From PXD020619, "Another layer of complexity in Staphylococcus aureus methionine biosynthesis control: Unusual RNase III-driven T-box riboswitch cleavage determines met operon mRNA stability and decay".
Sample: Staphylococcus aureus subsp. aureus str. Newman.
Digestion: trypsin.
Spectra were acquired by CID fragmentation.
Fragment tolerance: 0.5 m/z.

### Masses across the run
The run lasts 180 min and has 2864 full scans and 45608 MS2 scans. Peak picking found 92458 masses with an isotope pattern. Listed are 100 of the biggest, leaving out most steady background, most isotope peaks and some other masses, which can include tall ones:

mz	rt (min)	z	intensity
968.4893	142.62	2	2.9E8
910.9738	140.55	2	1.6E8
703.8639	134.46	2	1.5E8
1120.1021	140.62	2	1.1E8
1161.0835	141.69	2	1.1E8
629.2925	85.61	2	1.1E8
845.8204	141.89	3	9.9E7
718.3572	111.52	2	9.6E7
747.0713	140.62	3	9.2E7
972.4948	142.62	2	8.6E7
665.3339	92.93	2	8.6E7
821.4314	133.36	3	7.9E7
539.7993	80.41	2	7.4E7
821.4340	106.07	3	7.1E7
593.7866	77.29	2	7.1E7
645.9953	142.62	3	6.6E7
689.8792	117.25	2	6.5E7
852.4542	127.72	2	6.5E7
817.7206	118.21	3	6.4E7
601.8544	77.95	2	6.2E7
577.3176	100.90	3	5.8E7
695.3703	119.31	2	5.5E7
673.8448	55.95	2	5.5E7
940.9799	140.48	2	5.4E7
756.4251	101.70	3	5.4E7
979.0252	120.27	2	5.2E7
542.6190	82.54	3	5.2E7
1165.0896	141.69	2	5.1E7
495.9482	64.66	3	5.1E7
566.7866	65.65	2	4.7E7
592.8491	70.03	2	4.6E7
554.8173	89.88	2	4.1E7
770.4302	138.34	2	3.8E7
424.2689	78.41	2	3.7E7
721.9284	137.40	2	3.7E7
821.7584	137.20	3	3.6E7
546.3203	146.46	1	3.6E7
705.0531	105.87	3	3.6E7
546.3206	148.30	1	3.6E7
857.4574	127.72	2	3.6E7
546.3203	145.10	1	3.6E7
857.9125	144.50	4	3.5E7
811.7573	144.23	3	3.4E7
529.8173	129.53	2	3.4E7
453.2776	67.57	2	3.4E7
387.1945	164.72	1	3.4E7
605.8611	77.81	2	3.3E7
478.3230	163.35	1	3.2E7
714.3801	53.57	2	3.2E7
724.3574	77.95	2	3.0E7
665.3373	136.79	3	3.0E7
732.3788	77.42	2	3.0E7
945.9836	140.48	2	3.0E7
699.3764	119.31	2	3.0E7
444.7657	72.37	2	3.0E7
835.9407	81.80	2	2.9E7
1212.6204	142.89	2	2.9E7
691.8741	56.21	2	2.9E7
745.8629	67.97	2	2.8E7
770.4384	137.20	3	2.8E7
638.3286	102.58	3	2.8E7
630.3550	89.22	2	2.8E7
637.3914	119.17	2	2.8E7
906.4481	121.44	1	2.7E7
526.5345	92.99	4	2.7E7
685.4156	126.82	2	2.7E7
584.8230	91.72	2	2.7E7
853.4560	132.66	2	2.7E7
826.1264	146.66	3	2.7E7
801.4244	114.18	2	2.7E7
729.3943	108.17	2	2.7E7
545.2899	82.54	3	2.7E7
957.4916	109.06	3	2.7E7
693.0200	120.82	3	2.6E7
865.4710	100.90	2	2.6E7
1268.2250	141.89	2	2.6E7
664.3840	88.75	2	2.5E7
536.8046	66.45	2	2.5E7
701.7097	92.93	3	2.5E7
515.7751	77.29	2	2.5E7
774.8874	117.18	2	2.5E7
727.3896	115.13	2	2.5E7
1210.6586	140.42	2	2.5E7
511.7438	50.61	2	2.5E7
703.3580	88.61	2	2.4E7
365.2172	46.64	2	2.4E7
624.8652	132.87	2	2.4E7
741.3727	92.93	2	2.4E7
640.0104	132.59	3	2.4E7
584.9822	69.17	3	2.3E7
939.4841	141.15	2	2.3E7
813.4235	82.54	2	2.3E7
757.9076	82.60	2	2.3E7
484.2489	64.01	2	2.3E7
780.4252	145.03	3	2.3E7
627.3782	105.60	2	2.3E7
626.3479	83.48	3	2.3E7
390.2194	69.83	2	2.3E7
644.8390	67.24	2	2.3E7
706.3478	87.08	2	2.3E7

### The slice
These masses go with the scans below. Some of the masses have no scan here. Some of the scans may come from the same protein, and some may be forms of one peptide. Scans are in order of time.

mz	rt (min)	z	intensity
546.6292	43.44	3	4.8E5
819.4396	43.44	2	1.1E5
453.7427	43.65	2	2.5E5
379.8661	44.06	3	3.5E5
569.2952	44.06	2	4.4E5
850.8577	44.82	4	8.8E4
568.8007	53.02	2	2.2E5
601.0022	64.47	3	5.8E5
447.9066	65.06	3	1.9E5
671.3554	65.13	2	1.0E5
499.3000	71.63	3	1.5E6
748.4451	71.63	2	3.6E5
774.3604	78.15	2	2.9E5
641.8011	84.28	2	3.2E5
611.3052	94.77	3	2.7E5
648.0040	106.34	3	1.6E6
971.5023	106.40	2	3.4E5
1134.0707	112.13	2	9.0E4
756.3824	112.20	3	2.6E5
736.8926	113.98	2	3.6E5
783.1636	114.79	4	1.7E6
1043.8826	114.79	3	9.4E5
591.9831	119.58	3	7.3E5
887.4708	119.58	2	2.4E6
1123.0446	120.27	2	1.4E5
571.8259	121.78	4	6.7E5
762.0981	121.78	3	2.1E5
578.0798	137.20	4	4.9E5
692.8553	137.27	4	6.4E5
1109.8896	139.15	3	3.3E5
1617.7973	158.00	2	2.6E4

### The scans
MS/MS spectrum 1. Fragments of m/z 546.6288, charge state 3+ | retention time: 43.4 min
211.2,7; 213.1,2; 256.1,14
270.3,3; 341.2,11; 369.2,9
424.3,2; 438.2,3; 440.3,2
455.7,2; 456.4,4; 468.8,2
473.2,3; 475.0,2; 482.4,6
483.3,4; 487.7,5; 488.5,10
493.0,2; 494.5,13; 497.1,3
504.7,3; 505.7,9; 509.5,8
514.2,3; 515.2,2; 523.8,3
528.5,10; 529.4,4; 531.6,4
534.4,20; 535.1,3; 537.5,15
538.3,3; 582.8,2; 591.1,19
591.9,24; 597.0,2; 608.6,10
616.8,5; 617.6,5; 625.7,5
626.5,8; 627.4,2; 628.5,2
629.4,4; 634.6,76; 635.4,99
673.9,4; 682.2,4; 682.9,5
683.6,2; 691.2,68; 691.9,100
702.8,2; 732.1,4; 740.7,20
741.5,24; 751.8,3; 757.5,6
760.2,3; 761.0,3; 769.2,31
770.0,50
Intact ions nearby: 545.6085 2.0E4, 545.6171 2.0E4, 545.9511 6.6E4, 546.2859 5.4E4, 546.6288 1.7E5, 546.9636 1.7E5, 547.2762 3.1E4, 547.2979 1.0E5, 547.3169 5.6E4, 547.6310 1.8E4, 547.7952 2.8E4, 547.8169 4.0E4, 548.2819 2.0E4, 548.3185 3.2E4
Peaks accounted for:
505.7: y8 2+
591.9: y10 2+
635.4: y11 2+
691.9: y12 2+
741.5: y13 2+
770.0: y14 2+
256.1: b3
369.2: b4
456.4: b5
341.2: a4
Best hit: VGVLSTAYNNK(+8)PNSR(+10) [confident]
Protein: Pyridoxamine 5'-phosphate oxidase N-terminal domain-containing protein (NWMN_2282, A0A0H3KET0)

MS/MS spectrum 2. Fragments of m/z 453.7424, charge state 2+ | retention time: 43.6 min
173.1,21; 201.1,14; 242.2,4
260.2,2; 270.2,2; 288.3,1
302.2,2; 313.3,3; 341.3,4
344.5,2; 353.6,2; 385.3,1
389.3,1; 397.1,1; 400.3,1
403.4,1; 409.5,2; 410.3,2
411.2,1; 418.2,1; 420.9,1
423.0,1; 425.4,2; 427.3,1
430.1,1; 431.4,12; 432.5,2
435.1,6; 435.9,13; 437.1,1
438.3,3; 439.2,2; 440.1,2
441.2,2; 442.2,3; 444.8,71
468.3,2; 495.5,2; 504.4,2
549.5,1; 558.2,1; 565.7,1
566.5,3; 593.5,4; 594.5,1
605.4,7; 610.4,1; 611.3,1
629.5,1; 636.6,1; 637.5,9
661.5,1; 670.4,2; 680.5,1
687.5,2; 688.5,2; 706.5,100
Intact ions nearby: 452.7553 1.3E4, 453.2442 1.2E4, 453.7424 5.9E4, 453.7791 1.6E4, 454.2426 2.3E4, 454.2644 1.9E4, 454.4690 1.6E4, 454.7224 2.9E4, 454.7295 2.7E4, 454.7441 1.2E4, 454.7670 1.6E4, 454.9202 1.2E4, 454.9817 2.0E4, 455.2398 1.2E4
Peaks accounted for:
605.4: y5
706.5: y6
201.1: b2
302.2: b3
242.2: y2-H2O
688.5: y6-H2O
173.1: a2
444.8: precursor-H2O 2+
Best hit: SITTDELK [confident]
Protein: Rhodanese-like domain protein (moeZ, A0A2S6DTL7)

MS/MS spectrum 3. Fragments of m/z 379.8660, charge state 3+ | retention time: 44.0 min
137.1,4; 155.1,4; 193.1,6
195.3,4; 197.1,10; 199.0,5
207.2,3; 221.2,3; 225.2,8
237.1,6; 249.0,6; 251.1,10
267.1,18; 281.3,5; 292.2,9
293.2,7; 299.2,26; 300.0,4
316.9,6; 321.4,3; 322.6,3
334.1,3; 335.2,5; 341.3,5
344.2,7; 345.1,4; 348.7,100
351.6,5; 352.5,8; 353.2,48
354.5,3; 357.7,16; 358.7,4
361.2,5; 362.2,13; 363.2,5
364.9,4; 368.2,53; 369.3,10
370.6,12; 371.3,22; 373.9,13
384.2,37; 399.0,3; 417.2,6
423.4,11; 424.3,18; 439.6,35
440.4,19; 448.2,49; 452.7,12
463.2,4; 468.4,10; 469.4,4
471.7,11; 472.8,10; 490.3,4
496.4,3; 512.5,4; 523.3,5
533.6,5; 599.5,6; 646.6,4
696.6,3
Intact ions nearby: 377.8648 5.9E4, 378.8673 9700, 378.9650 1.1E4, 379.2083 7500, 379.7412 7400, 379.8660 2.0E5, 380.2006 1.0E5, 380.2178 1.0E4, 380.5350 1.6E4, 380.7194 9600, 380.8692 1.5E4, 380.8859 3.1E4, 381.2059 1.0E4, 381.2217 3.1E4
Peaks accounted for:
468.4: y4
599.5: y5
348.7: y6 2+
384.2: y7 2+
448.2: y8 2+
371.3: b3
225.2: b2-H2O
353.2: b3-H2O
424.3: b4-H2O
469.4: y4 13C
Best hit: EIQAPMVGHR [confident]
Protein: Aminotransferase, class V (NWMN_1616, A0A0H3K8Z8)

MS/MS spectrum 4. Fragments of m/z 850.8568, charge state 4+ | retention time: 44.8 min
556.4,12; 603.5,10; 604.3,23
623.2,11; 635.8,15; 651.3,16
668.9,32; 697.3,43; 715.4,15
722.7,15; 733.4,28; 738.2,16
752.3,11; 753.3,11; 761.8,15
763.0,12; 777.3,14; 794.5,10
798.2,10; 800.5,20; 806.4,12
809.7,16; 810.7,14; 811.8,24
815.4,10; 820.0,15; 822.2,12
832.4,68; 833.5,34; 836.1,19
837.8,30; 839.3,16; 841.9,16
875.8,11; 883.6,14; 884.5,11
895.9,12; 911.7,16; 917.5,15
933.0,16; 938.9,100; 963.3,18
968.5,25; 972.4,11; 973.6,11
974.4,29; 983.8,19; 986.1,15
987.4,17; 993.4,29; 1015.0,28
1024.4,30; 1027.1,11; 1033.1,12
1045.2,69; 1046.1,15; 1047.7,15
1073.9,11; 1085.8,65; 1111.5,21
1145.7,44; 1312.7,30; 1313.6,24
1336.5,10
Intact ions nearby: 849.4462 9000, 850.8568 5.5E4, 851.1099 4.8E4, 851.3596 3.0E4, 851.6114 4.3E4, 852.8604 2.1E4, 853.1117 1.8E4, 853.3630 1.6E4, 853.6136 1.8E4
Peaks accounted for:
974.4: y7
1111.5: y8
1336.5: y10
668.9: y10 2+
1045.2: y17 2+
697.3: y17 3+
651.3: b6
839.3: b8
968.5: b9
1312.7: b12
1033.1: b19 2+
1145.7: b21 2+
1085.8: b28 3+
938.9: b17 2+ or b25 3+
1313.6: b12 13C
Best hit: (pyro)-QVESSHSTESQEPSHQDSTPQHEEEYYNK [confident]
Protein: Elastin-binding protein EbpS (ebpS, A6QH29)

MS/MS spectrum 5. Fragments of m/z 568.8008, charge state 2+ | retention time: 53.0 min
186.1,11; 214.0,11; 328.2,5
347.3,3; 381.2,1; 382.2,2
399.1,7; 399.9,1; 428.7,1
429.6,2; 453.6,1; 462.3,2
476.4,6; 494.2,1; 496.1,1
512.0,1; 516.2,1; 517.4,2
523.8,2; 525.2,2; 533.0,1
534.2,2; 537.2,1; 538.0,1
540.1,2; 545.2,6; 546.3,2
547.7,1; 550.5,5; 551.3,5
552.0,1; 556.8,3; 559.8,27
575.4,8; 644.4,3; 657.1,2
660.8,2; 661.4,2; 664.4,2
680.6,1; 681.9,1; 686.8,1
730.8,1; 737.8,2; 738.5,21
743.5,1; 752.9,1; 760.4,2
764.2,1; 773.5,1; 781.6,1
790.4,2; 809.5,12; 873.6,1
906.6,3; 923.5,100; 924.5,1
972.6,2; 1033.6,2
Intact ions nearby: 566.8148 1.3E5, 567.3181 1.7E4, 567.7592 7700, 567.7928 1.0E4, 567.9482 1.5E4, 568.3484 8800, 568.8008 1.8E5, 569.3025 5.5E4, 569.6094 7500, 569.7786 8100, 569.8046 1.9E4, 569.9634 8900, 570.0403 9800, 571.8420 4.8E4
Peaks accounted for:
347.3: y3
476.4: y4
575.4: y5
738.5: y6
809.5: y7
923.5: y8
214.0: b2
328.2: b3
399.1: b4
661.4: b6
906.6: y8-NH3
382.2: b4-NH3
545.2: b5-NH3
644.4: b6-NH3
186.1: a2
559.8: precursor-H2O 2+
399.9: b4 13C
546.3: b5-NH3 13C
924.5: y8 13C
Best hit: (cam)-GVNAYVETVK [tentative]
Protein: Aminotransferase, class V (NWMN_1616, A0A0H3K8Z8), if the peptide is right

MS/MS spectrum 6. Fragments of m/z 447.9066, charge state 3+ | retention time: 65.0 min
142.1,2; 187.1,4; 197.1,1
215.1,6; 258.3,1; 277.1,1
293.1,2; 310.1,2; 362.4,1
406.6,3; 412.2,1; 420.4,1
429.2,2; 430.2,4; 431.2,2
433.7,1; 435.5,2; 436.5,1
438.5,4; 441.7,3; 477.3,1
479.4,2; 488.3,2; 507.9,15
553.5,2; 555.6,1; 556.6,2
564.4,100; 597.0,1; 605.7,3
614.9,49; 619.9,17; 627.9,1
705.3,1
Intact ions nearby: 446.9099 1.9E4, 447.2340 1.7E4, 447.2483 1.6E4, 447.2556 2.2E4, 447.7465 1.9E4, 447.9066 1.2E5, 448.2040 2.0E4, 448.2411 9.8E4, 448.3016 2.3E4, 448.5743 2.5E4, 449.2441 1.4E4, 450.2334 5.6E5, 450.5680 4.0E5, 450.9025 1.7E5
Peaks accounted for:
438.5: y3
564.4: y9 2+
614.9: y10 2+
215.1: b2
187.1: a2
507.9: y8 2+ or b9-H2O 2+
Best hit: ITLGFKEDQYK [confident]
Protein: Uncharacterized protein (NWMN_0775, A0A0H3KF92)

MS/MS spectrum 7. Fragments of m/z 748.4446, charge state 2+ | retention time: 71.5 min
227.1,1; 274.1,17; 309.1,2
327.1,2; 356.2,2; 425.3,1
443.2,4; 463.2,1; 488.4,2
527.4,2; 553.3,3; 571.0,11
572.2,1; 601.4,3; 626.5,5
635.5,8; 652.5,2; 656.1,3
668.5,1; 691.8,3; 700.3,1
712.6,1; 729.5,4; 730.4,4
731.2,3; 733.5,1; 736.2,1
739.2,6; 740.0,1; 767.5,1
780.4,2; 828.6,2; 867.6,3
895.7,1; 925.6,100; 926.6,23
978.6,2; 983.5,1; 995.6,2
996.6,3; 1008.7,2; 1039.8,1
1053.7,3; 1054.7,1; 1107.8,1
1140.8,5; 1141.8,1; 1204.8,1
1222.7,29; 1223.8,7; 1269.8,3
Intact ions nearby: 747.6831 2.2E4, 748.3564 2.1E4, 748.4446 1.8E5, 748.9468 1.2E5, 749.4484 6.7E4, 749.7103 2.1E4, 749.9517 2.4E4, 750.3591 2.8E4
Peaks accounted for:
274.1: y2
488.4: y4
601.4: y5
729.5: y6
925.6: y8
1053.7: y9
527.4: y9 2+
1140.8: y10
571.0: y10 2+
1269.8: y11
635.5: y11 2+
691.8: y12 2+
356.2: b3
443.2: b4
1222.7: b11
626.5: y11-H2O 2+
553.3: b5-H2O
867.6: a8
926.6: y8 13C
1054.7: y9 13C
1141.8: y10 13C
1223.8: b11 13C
Best hit: LLESKPVQIVDVR [confident]
Protein: Rhodanese-like domain protein (moeZ, A0A2S6DTL7)

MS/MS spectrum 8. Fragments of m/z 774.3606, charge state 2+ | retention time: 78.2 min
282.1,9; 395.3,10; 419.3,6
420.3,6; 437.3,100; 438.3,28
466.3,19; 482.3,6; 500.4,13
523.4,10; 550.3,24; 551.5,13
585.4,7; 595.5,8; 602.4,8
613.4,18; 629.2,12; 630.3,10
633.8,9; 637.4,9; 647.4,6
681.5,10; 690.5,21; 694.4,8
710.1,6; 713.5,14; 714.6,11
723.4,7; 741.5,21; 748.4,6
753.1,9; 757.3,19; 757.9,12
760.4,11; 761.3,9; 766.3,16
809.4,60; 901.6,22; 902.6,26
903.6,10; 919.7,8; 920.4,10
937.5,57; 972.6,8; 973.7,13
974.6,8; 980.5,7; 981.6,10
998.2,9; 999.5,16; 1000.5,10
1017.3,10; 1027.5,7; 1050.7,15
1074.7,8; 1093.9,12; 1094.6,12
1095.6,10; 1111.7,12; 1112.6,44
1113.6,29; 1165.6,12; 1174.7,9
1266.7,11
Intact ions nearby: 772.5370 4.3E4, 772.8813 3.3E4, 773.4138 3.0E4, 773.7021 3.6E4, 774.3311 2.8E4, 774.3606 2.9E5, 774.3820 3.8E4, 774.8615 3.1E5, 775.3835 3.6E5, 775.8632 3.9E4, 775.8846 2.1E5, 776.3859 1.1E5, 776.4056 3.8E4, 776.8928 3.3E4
Peaks accounted for:
437.3: y4
550.3: y5
713.5: y6
901.6: y8
972.6: y9
647.4: b6
1111.7: b10
419.3: y4-H2O
420.3: y4-NH3
760.4: b7-H2O
980.5: b9-H2O
438.3: y4 13C
Best hit: TDEETAMGYIPNAK(+8) [fairly confident]
Protein: Rhodanese-like domain protein (moeZ, A0A2S6DTL7)

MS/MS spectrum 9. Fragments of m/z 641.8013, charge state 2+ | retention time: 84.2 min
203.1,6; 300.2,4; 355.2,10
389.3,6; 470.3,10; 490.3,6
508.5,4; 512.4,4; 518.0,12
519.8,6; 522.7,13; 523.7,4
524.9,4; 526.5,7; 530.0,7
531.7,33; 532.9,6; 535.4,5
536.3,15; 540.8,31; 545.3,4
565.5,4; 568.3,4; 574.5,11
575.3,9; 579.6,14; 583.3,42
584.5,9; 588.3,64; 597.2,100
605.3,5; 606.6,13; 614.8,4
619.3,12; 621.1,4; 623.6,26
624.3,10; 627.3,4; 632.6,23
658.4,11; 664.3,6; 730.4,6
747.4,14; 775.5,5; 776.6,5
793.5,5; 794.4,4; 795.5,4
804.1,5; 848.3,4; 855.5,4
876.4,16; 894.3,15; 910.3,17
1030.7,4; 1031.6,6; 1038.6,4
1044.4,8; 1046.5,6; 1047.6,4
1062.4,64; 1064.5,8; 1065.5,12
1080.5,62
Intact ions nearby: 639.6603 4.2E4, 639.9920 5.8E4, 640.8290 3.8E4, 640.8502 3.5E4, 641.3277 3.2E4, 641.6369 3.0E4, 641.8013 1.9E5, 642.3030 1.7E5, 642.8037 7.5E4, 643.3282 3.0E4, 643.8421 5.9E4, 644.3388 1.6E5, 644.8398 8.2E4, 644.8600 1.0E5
Peaks accounted for:
203.1: y2
389.3: y3
490.3: y4
619.3: y5
747.4: y6
910.3: y7
1038.6: y8
519.8: y8 2+
536.3: b4
664.3: b5
894.3: b7
1080.5: b8
540.8: b8 2+
597.2: b9 2+
730.4: y6-NH3
355.2: b3-H2O
876.4: b7-H2O
1062.4: b8-H2O
Best hit: EDQYKETWLA [confident]
Protein: Uncharacterized protein (NWMN_0775, A0A0H3KF92)

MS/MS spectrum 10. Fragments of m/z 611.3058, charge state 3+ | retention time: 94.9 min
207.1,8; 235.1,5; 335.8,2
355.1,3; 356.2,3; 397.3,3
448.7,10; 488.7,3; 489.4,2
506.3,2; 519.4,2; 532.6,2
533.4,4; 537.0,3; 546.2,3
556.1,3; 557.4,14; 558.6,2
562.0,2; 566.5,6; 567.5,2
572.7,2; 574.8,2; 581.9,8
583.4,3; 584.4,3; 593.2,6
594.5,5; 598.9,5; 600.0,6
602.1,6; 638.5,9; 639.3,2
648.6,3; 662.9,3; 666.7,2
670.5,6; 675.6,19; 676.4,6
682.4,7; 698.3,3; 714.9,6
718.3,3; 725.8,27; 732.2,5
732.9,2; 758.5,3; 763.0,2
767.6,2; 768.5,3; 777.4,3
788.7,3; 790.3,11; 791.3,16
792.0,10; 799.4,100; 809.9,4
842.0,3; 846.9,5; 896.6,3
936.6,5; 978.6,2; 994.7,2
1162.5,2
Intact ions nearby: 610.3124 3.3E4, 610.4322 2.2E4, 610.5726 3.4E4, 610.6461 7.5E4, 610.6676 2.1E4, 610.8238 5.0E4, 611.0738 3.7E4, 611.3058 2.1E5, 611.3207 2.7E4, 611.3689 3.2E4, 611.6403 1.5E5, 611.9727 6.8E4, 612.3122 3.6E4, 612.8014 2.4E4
Peaks accounted for:
397.3: y3
557.4: y4
670.5: y5
896.6: y7
448.7: y7 2+
725.8: y12 2+
936.6: b8
1162.5: b10
581.9: b10 2+
638.5: b11 2+
791.3: y13-NH3 2+
799.4: y6 or y13 2+
558.6: y4 13C
Best hit: SFFSSK(+8)EDPELC(cam)VLR(+10) [confident]
Protein: Pyridoxamine 5'-phosphate oxidase N-terminal domain-containing protein (NWMN_2282, A0A0H3KET0)

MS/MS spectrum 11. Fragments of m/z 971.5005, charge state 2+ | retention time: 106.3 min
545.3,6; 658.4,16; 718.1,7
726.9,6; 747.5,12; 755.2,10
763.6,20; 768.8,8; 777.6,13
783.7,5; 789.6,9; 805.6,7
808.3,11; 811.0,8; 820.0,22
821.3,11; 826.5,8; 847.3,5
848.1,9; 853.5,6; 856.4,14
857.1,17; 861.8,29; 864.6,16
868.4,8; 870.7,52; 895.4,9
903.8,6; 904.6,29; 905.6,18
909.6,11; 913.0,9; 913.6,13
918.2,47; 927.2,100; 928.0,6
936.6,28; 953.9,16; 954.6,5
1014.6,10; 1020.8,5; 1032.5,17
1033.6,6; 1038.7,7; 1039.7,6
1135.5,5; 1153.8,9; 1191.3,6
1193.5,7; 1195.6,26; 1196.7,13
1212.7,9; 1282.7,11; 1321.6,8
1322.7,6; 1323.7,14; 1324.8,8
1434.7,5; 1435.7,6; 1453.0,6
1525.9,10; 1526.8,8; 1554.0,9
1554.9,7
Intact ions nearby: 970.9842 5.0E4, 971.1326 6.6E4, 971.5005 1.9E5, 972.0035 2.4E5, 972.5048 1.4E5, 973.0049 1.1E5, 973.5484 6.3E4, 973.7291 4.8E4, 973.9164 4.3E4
Compared with scan 9, this peptide measures about 659.40 Da heavier. Shared peaks include scan 9's y6 and y8. Shifted by that mass, divided by the ion's charge: that scan's b4 to 1195.6 (b10 here), b5 to 1323.7 (b11 here), b7 to 1554.0 (b13 here), b8 2+ to 870.7 (b14 2+ here), b9 2+ to 927.2 (b15 2+ here).
Peaks accounted for:
747.5: y6
1038.7: y8
1153.8: y9
1282.7: y10
808.3: y13 2+
864.6: y14 2+
789.6: b7
904.6: b8
1032.5: b9
1195.6: b10
1323.7: b11
1453.0: b12
1554.0: b13
777.6: b13 2+
870.7: b14 2+
927.2: b15 2+
1135.5: y9-H2O
1014.6: b9-H2O
1434.7: b12-H2O
1435.7: b12-NH3
918.2: b15-H2O 2+
1525.9: a13
905.6: b8 13C
1033.6: b9 13C
1196.7: b10 13C
1324.8: b11 13C
1554.9: b13 13C
Best hit: ITLGFKEDQYKETWLA [confident]
Protein: Uncharacterized protein (NWMN_0775, A0A0H3KF92)

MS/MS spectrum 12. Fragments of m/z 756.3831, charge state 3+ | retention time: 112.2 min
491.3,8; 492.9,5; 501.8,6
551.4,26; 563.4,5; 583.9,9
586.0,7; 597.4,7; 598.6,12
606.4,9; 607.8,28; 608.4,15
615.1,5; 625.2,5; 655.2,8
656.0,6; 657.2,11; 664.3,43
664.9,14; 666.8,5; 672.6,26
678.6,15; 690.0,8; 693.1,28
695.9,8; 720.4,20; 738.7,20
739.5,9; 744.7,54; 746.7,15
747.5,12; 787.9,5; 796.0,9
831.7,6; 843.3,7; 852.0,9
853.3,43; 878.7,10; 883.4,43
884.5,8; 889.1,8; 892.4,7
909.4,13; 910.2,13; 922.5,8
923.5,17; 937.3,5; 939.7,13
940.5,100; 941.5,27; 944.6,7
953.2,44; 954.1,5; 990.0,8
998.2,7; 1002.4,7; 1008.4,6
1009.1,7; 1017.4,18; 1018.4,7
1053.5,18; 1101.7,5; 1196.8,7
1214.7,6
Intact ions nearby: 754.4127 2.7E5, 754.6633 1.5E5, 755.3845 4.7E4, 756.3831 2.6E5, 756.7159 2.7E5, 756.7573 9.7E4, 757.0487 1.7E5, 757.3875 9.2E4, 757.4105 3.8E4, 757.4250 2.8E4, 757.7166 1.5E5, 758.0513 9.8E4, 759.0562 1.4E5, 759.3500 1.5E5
Peaks accounted for:
491.3: y4
606.4: y5
720.4: y6
883.4: y7
940.5: y8
1053.5: y9
583.9: y10 2+
501.8: b9 2+
1101.7: b10
551.4: b10 2+
1214.7: b11
607.8: b11 2+
664.3: b12 2+
693.1: b13 2+
831.7: b15 2+
889.1: b16 2+
939.7: b17 2+
990.0: b18 2+
922.5: y8-H2O
923.5: y8-NH3
884.5: y7 13C
941.5: y8 13C
Best hit: EIKDNPAAYVLLGYNDTTNR [confident]
Protein: Pyridoxamine 5'-phosphate oxidase N-terminal domain-containing protein (NWMN_2282, A0A0H3KET0)

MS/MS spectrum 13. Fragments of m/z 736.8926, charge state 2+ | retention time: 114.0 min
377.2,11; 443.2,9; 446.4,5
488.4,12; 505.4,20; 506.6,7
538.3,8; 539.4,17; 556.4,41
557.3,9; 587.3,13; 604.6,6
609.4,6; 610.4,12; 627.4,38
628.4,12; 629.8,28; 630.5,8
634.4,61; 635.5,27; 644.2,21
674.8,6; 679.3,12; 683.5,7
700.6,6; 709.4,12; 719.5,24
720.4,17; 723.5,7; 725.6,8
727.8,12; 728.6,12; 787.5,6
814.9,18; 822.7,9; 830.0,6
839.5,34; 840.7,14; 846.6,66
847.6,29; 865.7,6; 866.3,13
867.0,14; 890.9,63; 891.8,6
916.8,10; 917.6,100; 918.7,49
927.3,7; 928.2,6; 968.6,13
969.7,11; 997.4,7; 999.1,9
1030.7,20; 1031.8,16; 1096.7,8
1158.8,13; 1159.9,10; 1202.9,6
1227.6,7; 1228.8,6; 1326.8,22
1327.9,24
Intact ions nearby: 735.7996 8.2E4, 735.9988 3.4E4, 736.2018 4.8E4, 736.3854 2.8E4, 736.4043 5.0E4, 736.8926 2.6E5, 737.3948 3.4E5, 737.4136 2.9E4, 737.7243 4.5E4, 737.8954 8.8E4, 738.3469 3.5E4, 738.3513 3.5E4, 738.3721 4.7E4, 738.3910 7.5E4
Peaks accounted for:
377.2: y3
505.4: y4
634.4: y5
846.6: y7
917.6: y8
1030.7: y9
1158.8: y10
644.2: y11 2+
443.2: b4
556.4: b5
627.4: b6
839.5: b8
968.6: b9
1096.7: b10
1227.6: b11
1326.8: b12
488.4: y4-NH3
538.3: b5-H2O
539.4: b5-NH3
609.4: b6-H2O
610.4: b6-NH3
723.5: b7-NH3
727.8: precursor-H2O 2+
506.6: y4 13C
557.3: b5 13C
628.4: b6 13C
635.5: y5 13C
847.6: y7 13C
918.7: y8 13C
1031.8: y9 13C
1159.9: y10 13C
Best hit: DAQQLAIVEQMVK [confident]
Protein: Pantothenate synthetase (panC, A6QK85)

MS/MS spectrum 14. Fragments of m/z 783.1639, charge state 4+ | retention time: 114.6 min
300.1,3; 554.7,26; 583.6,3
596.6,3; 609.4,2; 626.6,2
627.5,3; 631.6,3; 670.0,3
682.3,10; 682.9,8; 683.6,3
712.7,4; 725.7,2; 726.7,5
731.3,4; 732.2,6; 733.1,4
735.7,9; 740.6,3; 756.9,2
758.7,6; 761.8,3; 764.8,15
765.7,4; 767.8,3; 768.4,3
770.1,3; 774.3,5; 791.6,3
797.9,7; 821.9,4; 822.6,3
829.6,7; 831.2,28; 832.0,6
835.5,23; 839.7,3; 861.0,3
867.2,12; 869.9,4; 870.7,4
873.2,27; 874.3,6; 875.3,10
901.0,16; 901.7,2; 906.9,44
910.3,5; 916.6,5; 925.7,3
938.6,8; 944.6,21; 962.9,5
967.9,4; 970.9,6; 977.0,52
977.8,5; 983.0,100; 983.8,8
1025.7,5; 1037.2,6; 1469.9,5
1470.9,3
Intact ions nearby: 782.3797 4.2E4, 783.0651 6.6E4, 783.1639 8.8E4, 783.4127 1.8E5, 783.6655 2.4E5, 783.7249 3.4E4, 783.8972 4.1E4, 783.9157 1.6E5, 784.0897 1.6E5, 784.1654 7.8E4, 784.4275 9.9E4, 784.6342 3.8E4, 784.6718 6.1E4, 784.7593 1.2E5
Peaks accounted for:
916.6: y8
831.2: y15 2+
554.7: y15 3+
764.8: y21 3+
835.5: y23 3+
873.2: y24 3+
906.9: y25 3+
944.6: y26 3+
300.1: b3
627.5: b6
740.6: b7
839.7: b8
1469.9: b14
735.7: b14 2+
609.4: b6-H2O
682.3: y12 2+ or y19-H2O 3+
1470.9: b14 13C
Best hit: ALDLTLLVNDKDASPTVTAFKPNTNDEVK [confident]
Protein: Aminotransferase, class V (NWMN_1616, A0A0H3K8Z8)

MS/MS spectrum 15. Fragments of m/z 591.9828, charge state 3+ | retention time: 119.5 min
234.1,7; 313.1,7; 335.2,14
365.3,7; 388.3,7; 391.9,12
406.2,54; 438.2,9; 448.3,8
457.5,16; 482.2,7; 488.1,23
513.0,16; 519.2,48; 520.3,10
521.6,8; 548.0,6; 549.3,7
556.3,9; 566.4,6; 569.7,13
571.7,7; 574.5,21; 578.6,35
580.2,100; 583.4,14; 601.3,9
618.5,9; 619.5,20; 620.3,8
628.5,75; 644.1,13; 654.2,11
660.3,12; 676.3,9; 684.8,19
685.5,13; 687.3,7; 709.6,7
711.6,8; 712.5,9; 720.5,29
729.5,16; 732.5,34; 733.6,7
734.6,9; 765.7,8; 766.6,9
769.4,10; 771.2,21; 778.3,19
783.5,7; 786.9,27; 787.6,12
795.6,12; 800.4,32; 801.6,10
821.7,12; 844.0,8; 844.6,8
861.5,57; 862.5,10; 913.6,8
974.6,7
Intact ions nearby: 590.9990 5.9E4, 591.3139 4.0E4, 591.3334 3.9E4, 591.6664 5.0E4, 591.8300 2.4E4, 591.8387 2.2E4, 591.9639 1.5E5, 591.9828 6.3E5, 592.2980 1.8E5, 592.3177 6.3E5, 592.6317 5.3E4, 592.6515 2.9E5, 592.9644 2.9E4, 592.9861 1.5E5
Peaks accounted for:
234.1: y2
335.2: y3
406.2: y4
519.2: y5
618.5: y6
732.5: y7
861.5: y8
974.6: y9
644.1: y12 2+
786.9: y15 2+
844.0: y16 2+
601.3: b6
729.5: b7
800.4: b8
913.6: b9
457.5: b9 2+
628.5: b12 2+
720.5: b14 2+
771.2: b15 2+
388.3: y4-H2O
734.6: y14-H2O 2+
583.4: b6-H2O
783.5: b8-NH3
391.9: b8-H2O 2+
448.3: b9-H2O 2+
513.0: b10-H2O 2+
619.5: b12-H2O 2+
711.6: b14-H2O 2+
488.1: y9 2+ or b5
578.6: b11 2+ or y11-H2O 2+
520.3: y5 13C
733.6: y7 13C
801.6: b8 13C
862.5: y8 13C
Best hit: SNSQAIQAIENVLATSK [confident]
Protein: Pyridoxamine 5'-phosphate oxidase N-terminal domain-containing protein (NWMN_2282, A0A0H3KET0)

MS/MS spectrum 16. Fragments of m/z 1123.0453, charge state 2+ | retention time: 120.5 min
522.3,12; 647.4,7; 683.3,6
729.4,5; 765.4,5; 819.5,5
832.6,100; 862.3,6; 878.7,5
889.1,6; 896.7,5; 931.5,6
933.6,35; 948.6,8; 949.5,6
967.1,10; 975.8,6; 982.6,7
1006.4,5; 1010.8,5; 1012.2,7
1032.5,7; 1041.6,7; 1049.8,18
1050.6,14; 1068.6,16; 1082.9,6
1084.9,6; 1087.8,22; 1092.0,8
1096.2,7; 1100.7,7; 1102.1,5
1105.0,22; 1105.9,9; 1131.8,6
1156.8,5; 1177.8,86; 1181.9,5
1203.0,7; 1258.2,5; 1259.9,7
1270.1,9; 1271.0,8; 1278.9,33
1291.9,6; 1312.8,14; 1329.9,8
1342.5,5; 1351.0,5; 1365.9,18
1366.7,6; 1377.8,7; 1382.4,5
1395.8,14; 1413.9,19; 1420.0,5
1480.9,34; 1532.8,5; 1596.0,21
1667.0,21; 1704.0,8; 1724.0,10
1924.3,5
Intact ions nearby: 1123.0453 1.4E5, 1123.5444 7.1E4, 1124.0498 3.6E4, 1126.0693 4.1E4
Peaks accounted for:
522.3: y4
832.6: y7
933.6: y8
1177.8: y10
1278.9: y11
1365.9: y12
1480.9: y13
1596.0: y14
1667.0: y15
1041.6: y19 2+
765.4: b7
1068.6: b10
1312.8: b12
1413.9: b13
1724.0: b16
889.1: y16-H2O 2+
1395.8: b13-H2O
1366.7: y12 13C
Best hit: YISSQADN(deam)STPFTPNVSLFR [confident]
Protein: Aminotransferase, class V (NWMN_1616, A0A0H3K8Z8)

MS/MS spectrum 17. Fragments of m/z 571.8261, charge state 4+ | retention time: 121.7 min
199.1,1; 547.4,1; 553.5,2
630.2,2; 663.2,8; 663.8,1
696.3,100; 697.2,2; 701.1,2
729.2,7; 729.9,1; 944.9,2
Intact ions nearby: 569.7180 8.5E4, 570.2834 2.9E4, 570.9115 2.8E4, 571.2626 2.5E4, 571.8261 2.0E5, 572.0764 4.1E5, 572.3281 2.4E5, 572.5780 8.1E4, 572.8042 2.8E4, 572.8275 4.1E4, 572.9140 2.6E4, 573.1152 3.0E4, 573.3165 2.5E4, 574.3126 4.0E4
Peaks accounted for:
553.5: y14 3+
630.2: y16 3+
663.2: y17 3+
696.3: y18 3+
729.2: y19 3+
199.1: b2
Best hit: VVVVDDEKPIADILEFNLKK [fairly confident]
Protein: Transcriptional regulatory protein WalR (walR, A6QD57)

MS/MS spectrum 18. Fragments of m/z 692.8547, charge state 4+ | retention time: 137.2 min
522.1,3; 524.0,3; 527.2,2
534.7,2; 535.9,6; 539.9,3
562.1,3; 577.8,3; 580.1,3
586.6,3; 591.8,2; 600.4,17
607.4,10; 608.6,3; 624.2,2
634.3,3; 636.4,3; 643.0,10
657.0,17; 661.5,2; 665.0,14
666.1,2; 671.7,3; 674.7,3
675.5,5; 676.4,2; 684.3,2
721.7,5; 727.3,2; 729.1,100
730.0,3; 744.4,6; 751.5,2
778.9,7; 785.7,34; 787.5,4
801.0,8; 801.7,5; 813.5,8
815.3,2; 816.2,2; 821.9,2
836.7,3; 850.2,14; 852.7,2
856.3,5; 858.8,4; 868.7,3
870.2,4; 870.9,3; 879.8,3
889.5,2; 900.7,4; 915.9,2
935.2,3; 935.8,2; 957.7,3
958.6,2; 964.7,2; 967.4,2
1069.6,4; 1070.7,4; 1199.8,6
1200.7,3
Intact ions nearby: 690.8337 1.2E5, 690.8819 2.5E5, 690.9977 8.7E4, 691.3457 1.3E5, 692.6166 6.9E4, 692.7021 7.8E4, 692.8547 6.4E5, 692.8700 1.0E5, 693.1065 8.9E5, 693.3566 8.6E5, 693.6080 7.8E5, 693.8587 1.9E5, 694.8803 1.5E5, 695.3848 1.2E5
Peaks accounted for:
607.4: y5
836.7: y7
665.0: y11 2+
729.1: y13 2+
785.7: y14 2+
850.2: y15 2+
935.2: y17 2+
787.5: b7
957.7: b9
1070.7: b10
1199.8: b11
600.4: b11 2+
657.0: b12 2+
608.6: y5 13C
958.6: b9 13C
1200.7: b11 13C
Best hit: DSEIDKVLGLELGADDYVTKPFSTR [confident]
Protein: Transcriptional regulatory protein WalR (walR, A6QD57)

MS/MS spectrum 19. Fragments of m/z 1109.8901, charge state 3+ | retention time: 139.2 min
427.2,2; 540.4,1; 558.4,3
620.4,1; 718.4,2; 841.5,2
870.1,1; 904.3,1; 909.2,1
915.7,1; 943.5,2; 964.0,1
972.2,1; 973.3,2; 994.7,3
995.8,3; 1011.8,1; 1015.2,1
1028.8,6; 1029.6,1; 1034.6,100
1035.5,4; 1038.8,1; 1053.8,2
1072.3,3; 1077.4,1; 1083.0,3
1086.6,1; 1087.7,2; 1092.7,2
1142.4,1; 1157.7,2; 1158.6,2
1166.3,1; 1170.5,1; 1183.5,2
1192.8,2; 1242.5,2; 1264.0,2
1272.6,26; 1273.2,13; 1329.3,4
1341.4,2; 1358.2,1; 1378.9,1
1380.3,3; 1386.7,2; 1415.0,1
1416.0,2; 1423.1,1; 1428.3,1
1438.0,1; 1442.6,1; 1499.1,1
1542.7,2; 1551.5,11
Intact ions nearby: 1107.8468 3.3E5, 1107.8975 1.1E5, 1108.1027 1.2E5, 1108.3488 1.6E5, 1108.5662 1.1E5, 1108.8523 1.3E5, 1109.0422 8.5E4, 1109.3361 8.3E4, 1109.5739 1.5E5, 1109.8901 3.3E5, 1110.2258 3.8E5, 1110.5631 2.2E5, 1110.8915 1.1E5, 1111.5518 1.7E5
Peaks accounted for:
718.4: y7
994.7: y9
1157.7: y10
995.8: y17 2+
1272.6: y22 2+
1329.3: y23 2+
1551.5: y27 2+
1034.6: y27 3+
1072.3: y28 3+
1158.6: y10 13C
Best hit: LIPMDTIPDNLDVFNKNETYYIVC(cam)AGGVR [fairly confident]
Protein: Rhodanese-like domain protein (moeZ, A0A2S6DTL7)

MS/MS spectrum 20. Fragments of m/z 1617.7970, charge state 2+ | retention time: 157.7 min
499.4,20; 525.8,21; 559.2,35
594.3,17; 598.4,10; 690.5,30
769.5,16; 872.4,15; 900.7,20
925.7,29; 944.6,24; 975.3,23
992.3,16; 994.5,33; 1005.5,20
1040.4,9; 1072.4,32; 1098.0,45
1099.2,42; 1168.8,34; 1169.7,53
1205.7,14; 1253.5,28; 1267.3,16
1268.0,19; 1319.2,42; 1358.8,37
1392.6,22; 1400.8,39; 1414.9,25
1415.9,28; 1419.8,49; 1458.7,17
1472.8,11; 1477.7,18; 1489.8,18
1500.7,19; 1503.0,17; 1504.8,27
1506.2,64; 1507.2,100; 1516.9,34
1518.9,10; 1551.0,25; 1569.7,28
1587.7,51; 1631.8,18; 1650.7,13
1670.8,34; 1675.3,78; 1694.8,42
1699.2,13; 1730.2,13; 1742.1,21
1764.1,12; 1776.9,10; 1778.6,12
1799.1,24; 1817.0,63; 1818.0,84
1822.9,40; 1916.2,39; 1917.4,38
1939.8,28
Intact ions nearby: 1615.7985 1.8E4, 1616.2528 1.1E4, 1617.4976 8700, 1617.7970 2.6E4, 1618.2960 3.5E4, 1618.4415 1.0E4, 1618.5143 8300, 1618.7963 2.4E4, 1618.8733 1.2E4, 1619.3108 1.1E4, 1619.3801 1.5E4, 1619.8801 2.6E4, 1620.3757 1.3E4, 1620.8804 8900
Peaks accounted for: no assignments
Best hit: unidentified

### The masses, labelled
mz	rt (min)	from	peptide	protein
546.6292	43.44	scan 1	VGVLSTAYNNK(+8)PNSR(+10)	Pyridoxamine 5'-phosphate oxidase N-terminal domain-containing protein (A0A0H3KET0)
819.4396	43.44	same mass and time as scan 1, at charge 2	VGVLSTAYNNK(+8)PNSR(+10)	Pyridoxamine 5'-phosphate oxidase N-terminal domain-containing protein (A0A0H3KET0)
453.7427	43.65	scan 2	SITTDELK	moeZ
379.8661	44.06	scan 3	EIQAPMVGHR	Aminotransferase, class V (A0A0H3K8Z8)
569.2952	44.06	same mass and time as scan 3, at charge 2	EIQAPMVGHR	Aminotransferase, class V (A0A0H3K8Z8)
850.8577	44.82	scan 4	(pyro)-QVESSHSTESQEPSHQDSTPQHEEEYYNK	ebpS
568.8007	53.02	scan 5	(cam)-GVNAYVETVK (only a guess)	Aminotransferase, class V (A0A0H3K8Z8), if the peptide is right
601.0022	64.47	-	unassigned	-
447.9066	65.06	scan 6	ITLGFKEDQYK	Uncharacterized protein (A0A0H3KF92)
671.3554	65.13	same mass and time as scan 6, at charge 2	ITLGFKEDQYK	Uncharacterized protein (A0A0H3KF92)
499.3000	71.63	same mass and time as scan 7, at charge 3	LLESKPVQIVDVR	moeZ
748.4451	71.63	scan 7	LLESKPVQIVDVR	moeZ
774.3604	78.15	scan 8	TDEETAMGYIPNAK(+8)	moeZ
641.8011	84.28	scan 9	EDQYKETWLA	Uncharacterized protein (A0A0H3KF92)
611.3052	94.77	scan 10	SFFSSK(+8)EDPELC(cam)VLR(+10)	Pyridoxamine 5'-phosphate oxidase N-terminal domain-containing protein (A0A0H3KET0)
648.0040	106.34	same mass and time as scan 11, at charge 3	ITLGFKEDQYKETWLA	Uncharacterized protein (A0A0H3KF92)
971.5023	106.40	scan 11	ITLGFKEDQYKETWLA	Uncharacterized protein (A0A0H3KF92)
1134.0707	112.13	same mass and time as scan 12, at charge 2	EIKDNPAAYVLLGYNDTTNR	Pyridoxamine 5'-phosphate oxidase N-terminal domain-containing protein (A0A0H3KET0)
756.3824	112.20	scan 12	EIKDNPAAYVLLGYNDTTNR	Pyridoxamine 5'-phosphate oxidase N-terminal domain-containing protein (A0A0H3KET0)
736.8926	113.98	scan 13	DAQQLAIVEQMVK	panC
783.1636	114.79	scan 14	ALDLTLLVNDKDASPTVTAFKPNTNDEVK	Aminotransferase, class V (A0A0H3K8Z8)
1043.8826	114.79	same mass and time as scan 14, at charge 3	ALDLTLLVNDKDASPTVTAFKPNTNDEVK	Aminotransferase, class V (A0A0H3K8Z8)
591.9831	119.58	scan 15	SNSQAIQAIENVLATSK	Pyridoxamine 5'-phosphate oxidase N-terminal domain-containing protein (A0A0H3KET0)
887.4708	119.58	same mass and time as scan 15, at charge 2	SNSQAIQAIENVLATSK	Pyridoxamine 5'-phosphate oxidase N-terminal domain-containing protein (A0A0H3KET0)
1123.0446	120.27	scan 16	YISSQADN(deam)STPFTPNVSLFR	Aminotransferase, class V (A0A0H3K8Z8)
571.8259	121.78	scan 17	VVVVDDEKPIADILEFNLKK	walR
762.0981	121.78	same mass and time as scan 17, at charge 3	VVVVDDEKPIADILEFNLKK	walR
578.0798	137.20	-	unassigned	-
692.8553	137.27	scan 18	DSEIDKVLGLELGADDYVTKPFSTR	walR
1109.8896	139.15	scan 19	LIPMDTIPDNLDVFNKNETYYIVC(cam)AGGVR	moeZ
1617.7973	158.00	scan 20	unassigned	-

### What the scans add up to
- Scans 1, 10, 12 and 15: 4 peptides of Pyridoxamine 5'-phosphate oxidase N-terminal domain-containing protein (NWMN_2282, A0A0H3KET0). These scans cover residues 2-33, 57-76 and 104-118 of its 140 residues.
- Scans 2, 7, 8 and 19: 4 peptides of Rhodanese-like domain protein (moeZ, A0A2S6DTL7). These scans cover residues 3-10 and 13-68 of its 103 residues.
- Scans 3, 14 and 16: 3 peptides of Aminotransferase, class V (NWMN_1616, A0A0H3K8Z8). These scans cover residues 23-32, 231-250 and 284-312 of its 386 residues. Scan 5 may belong here too.
- Scans 6, 9 and 11: 3 peptides of Uncharacterized protein (NWMN_0775, A0A0H3KF92). These scans cover residues 103-118 of its 118 residues.
- Scans 17 and 18: 2 peptides of Transcriptional regulatory protein WalR (walR, A6QD57). These scans cover residues 5-24 and 83-107 of its 233 residues.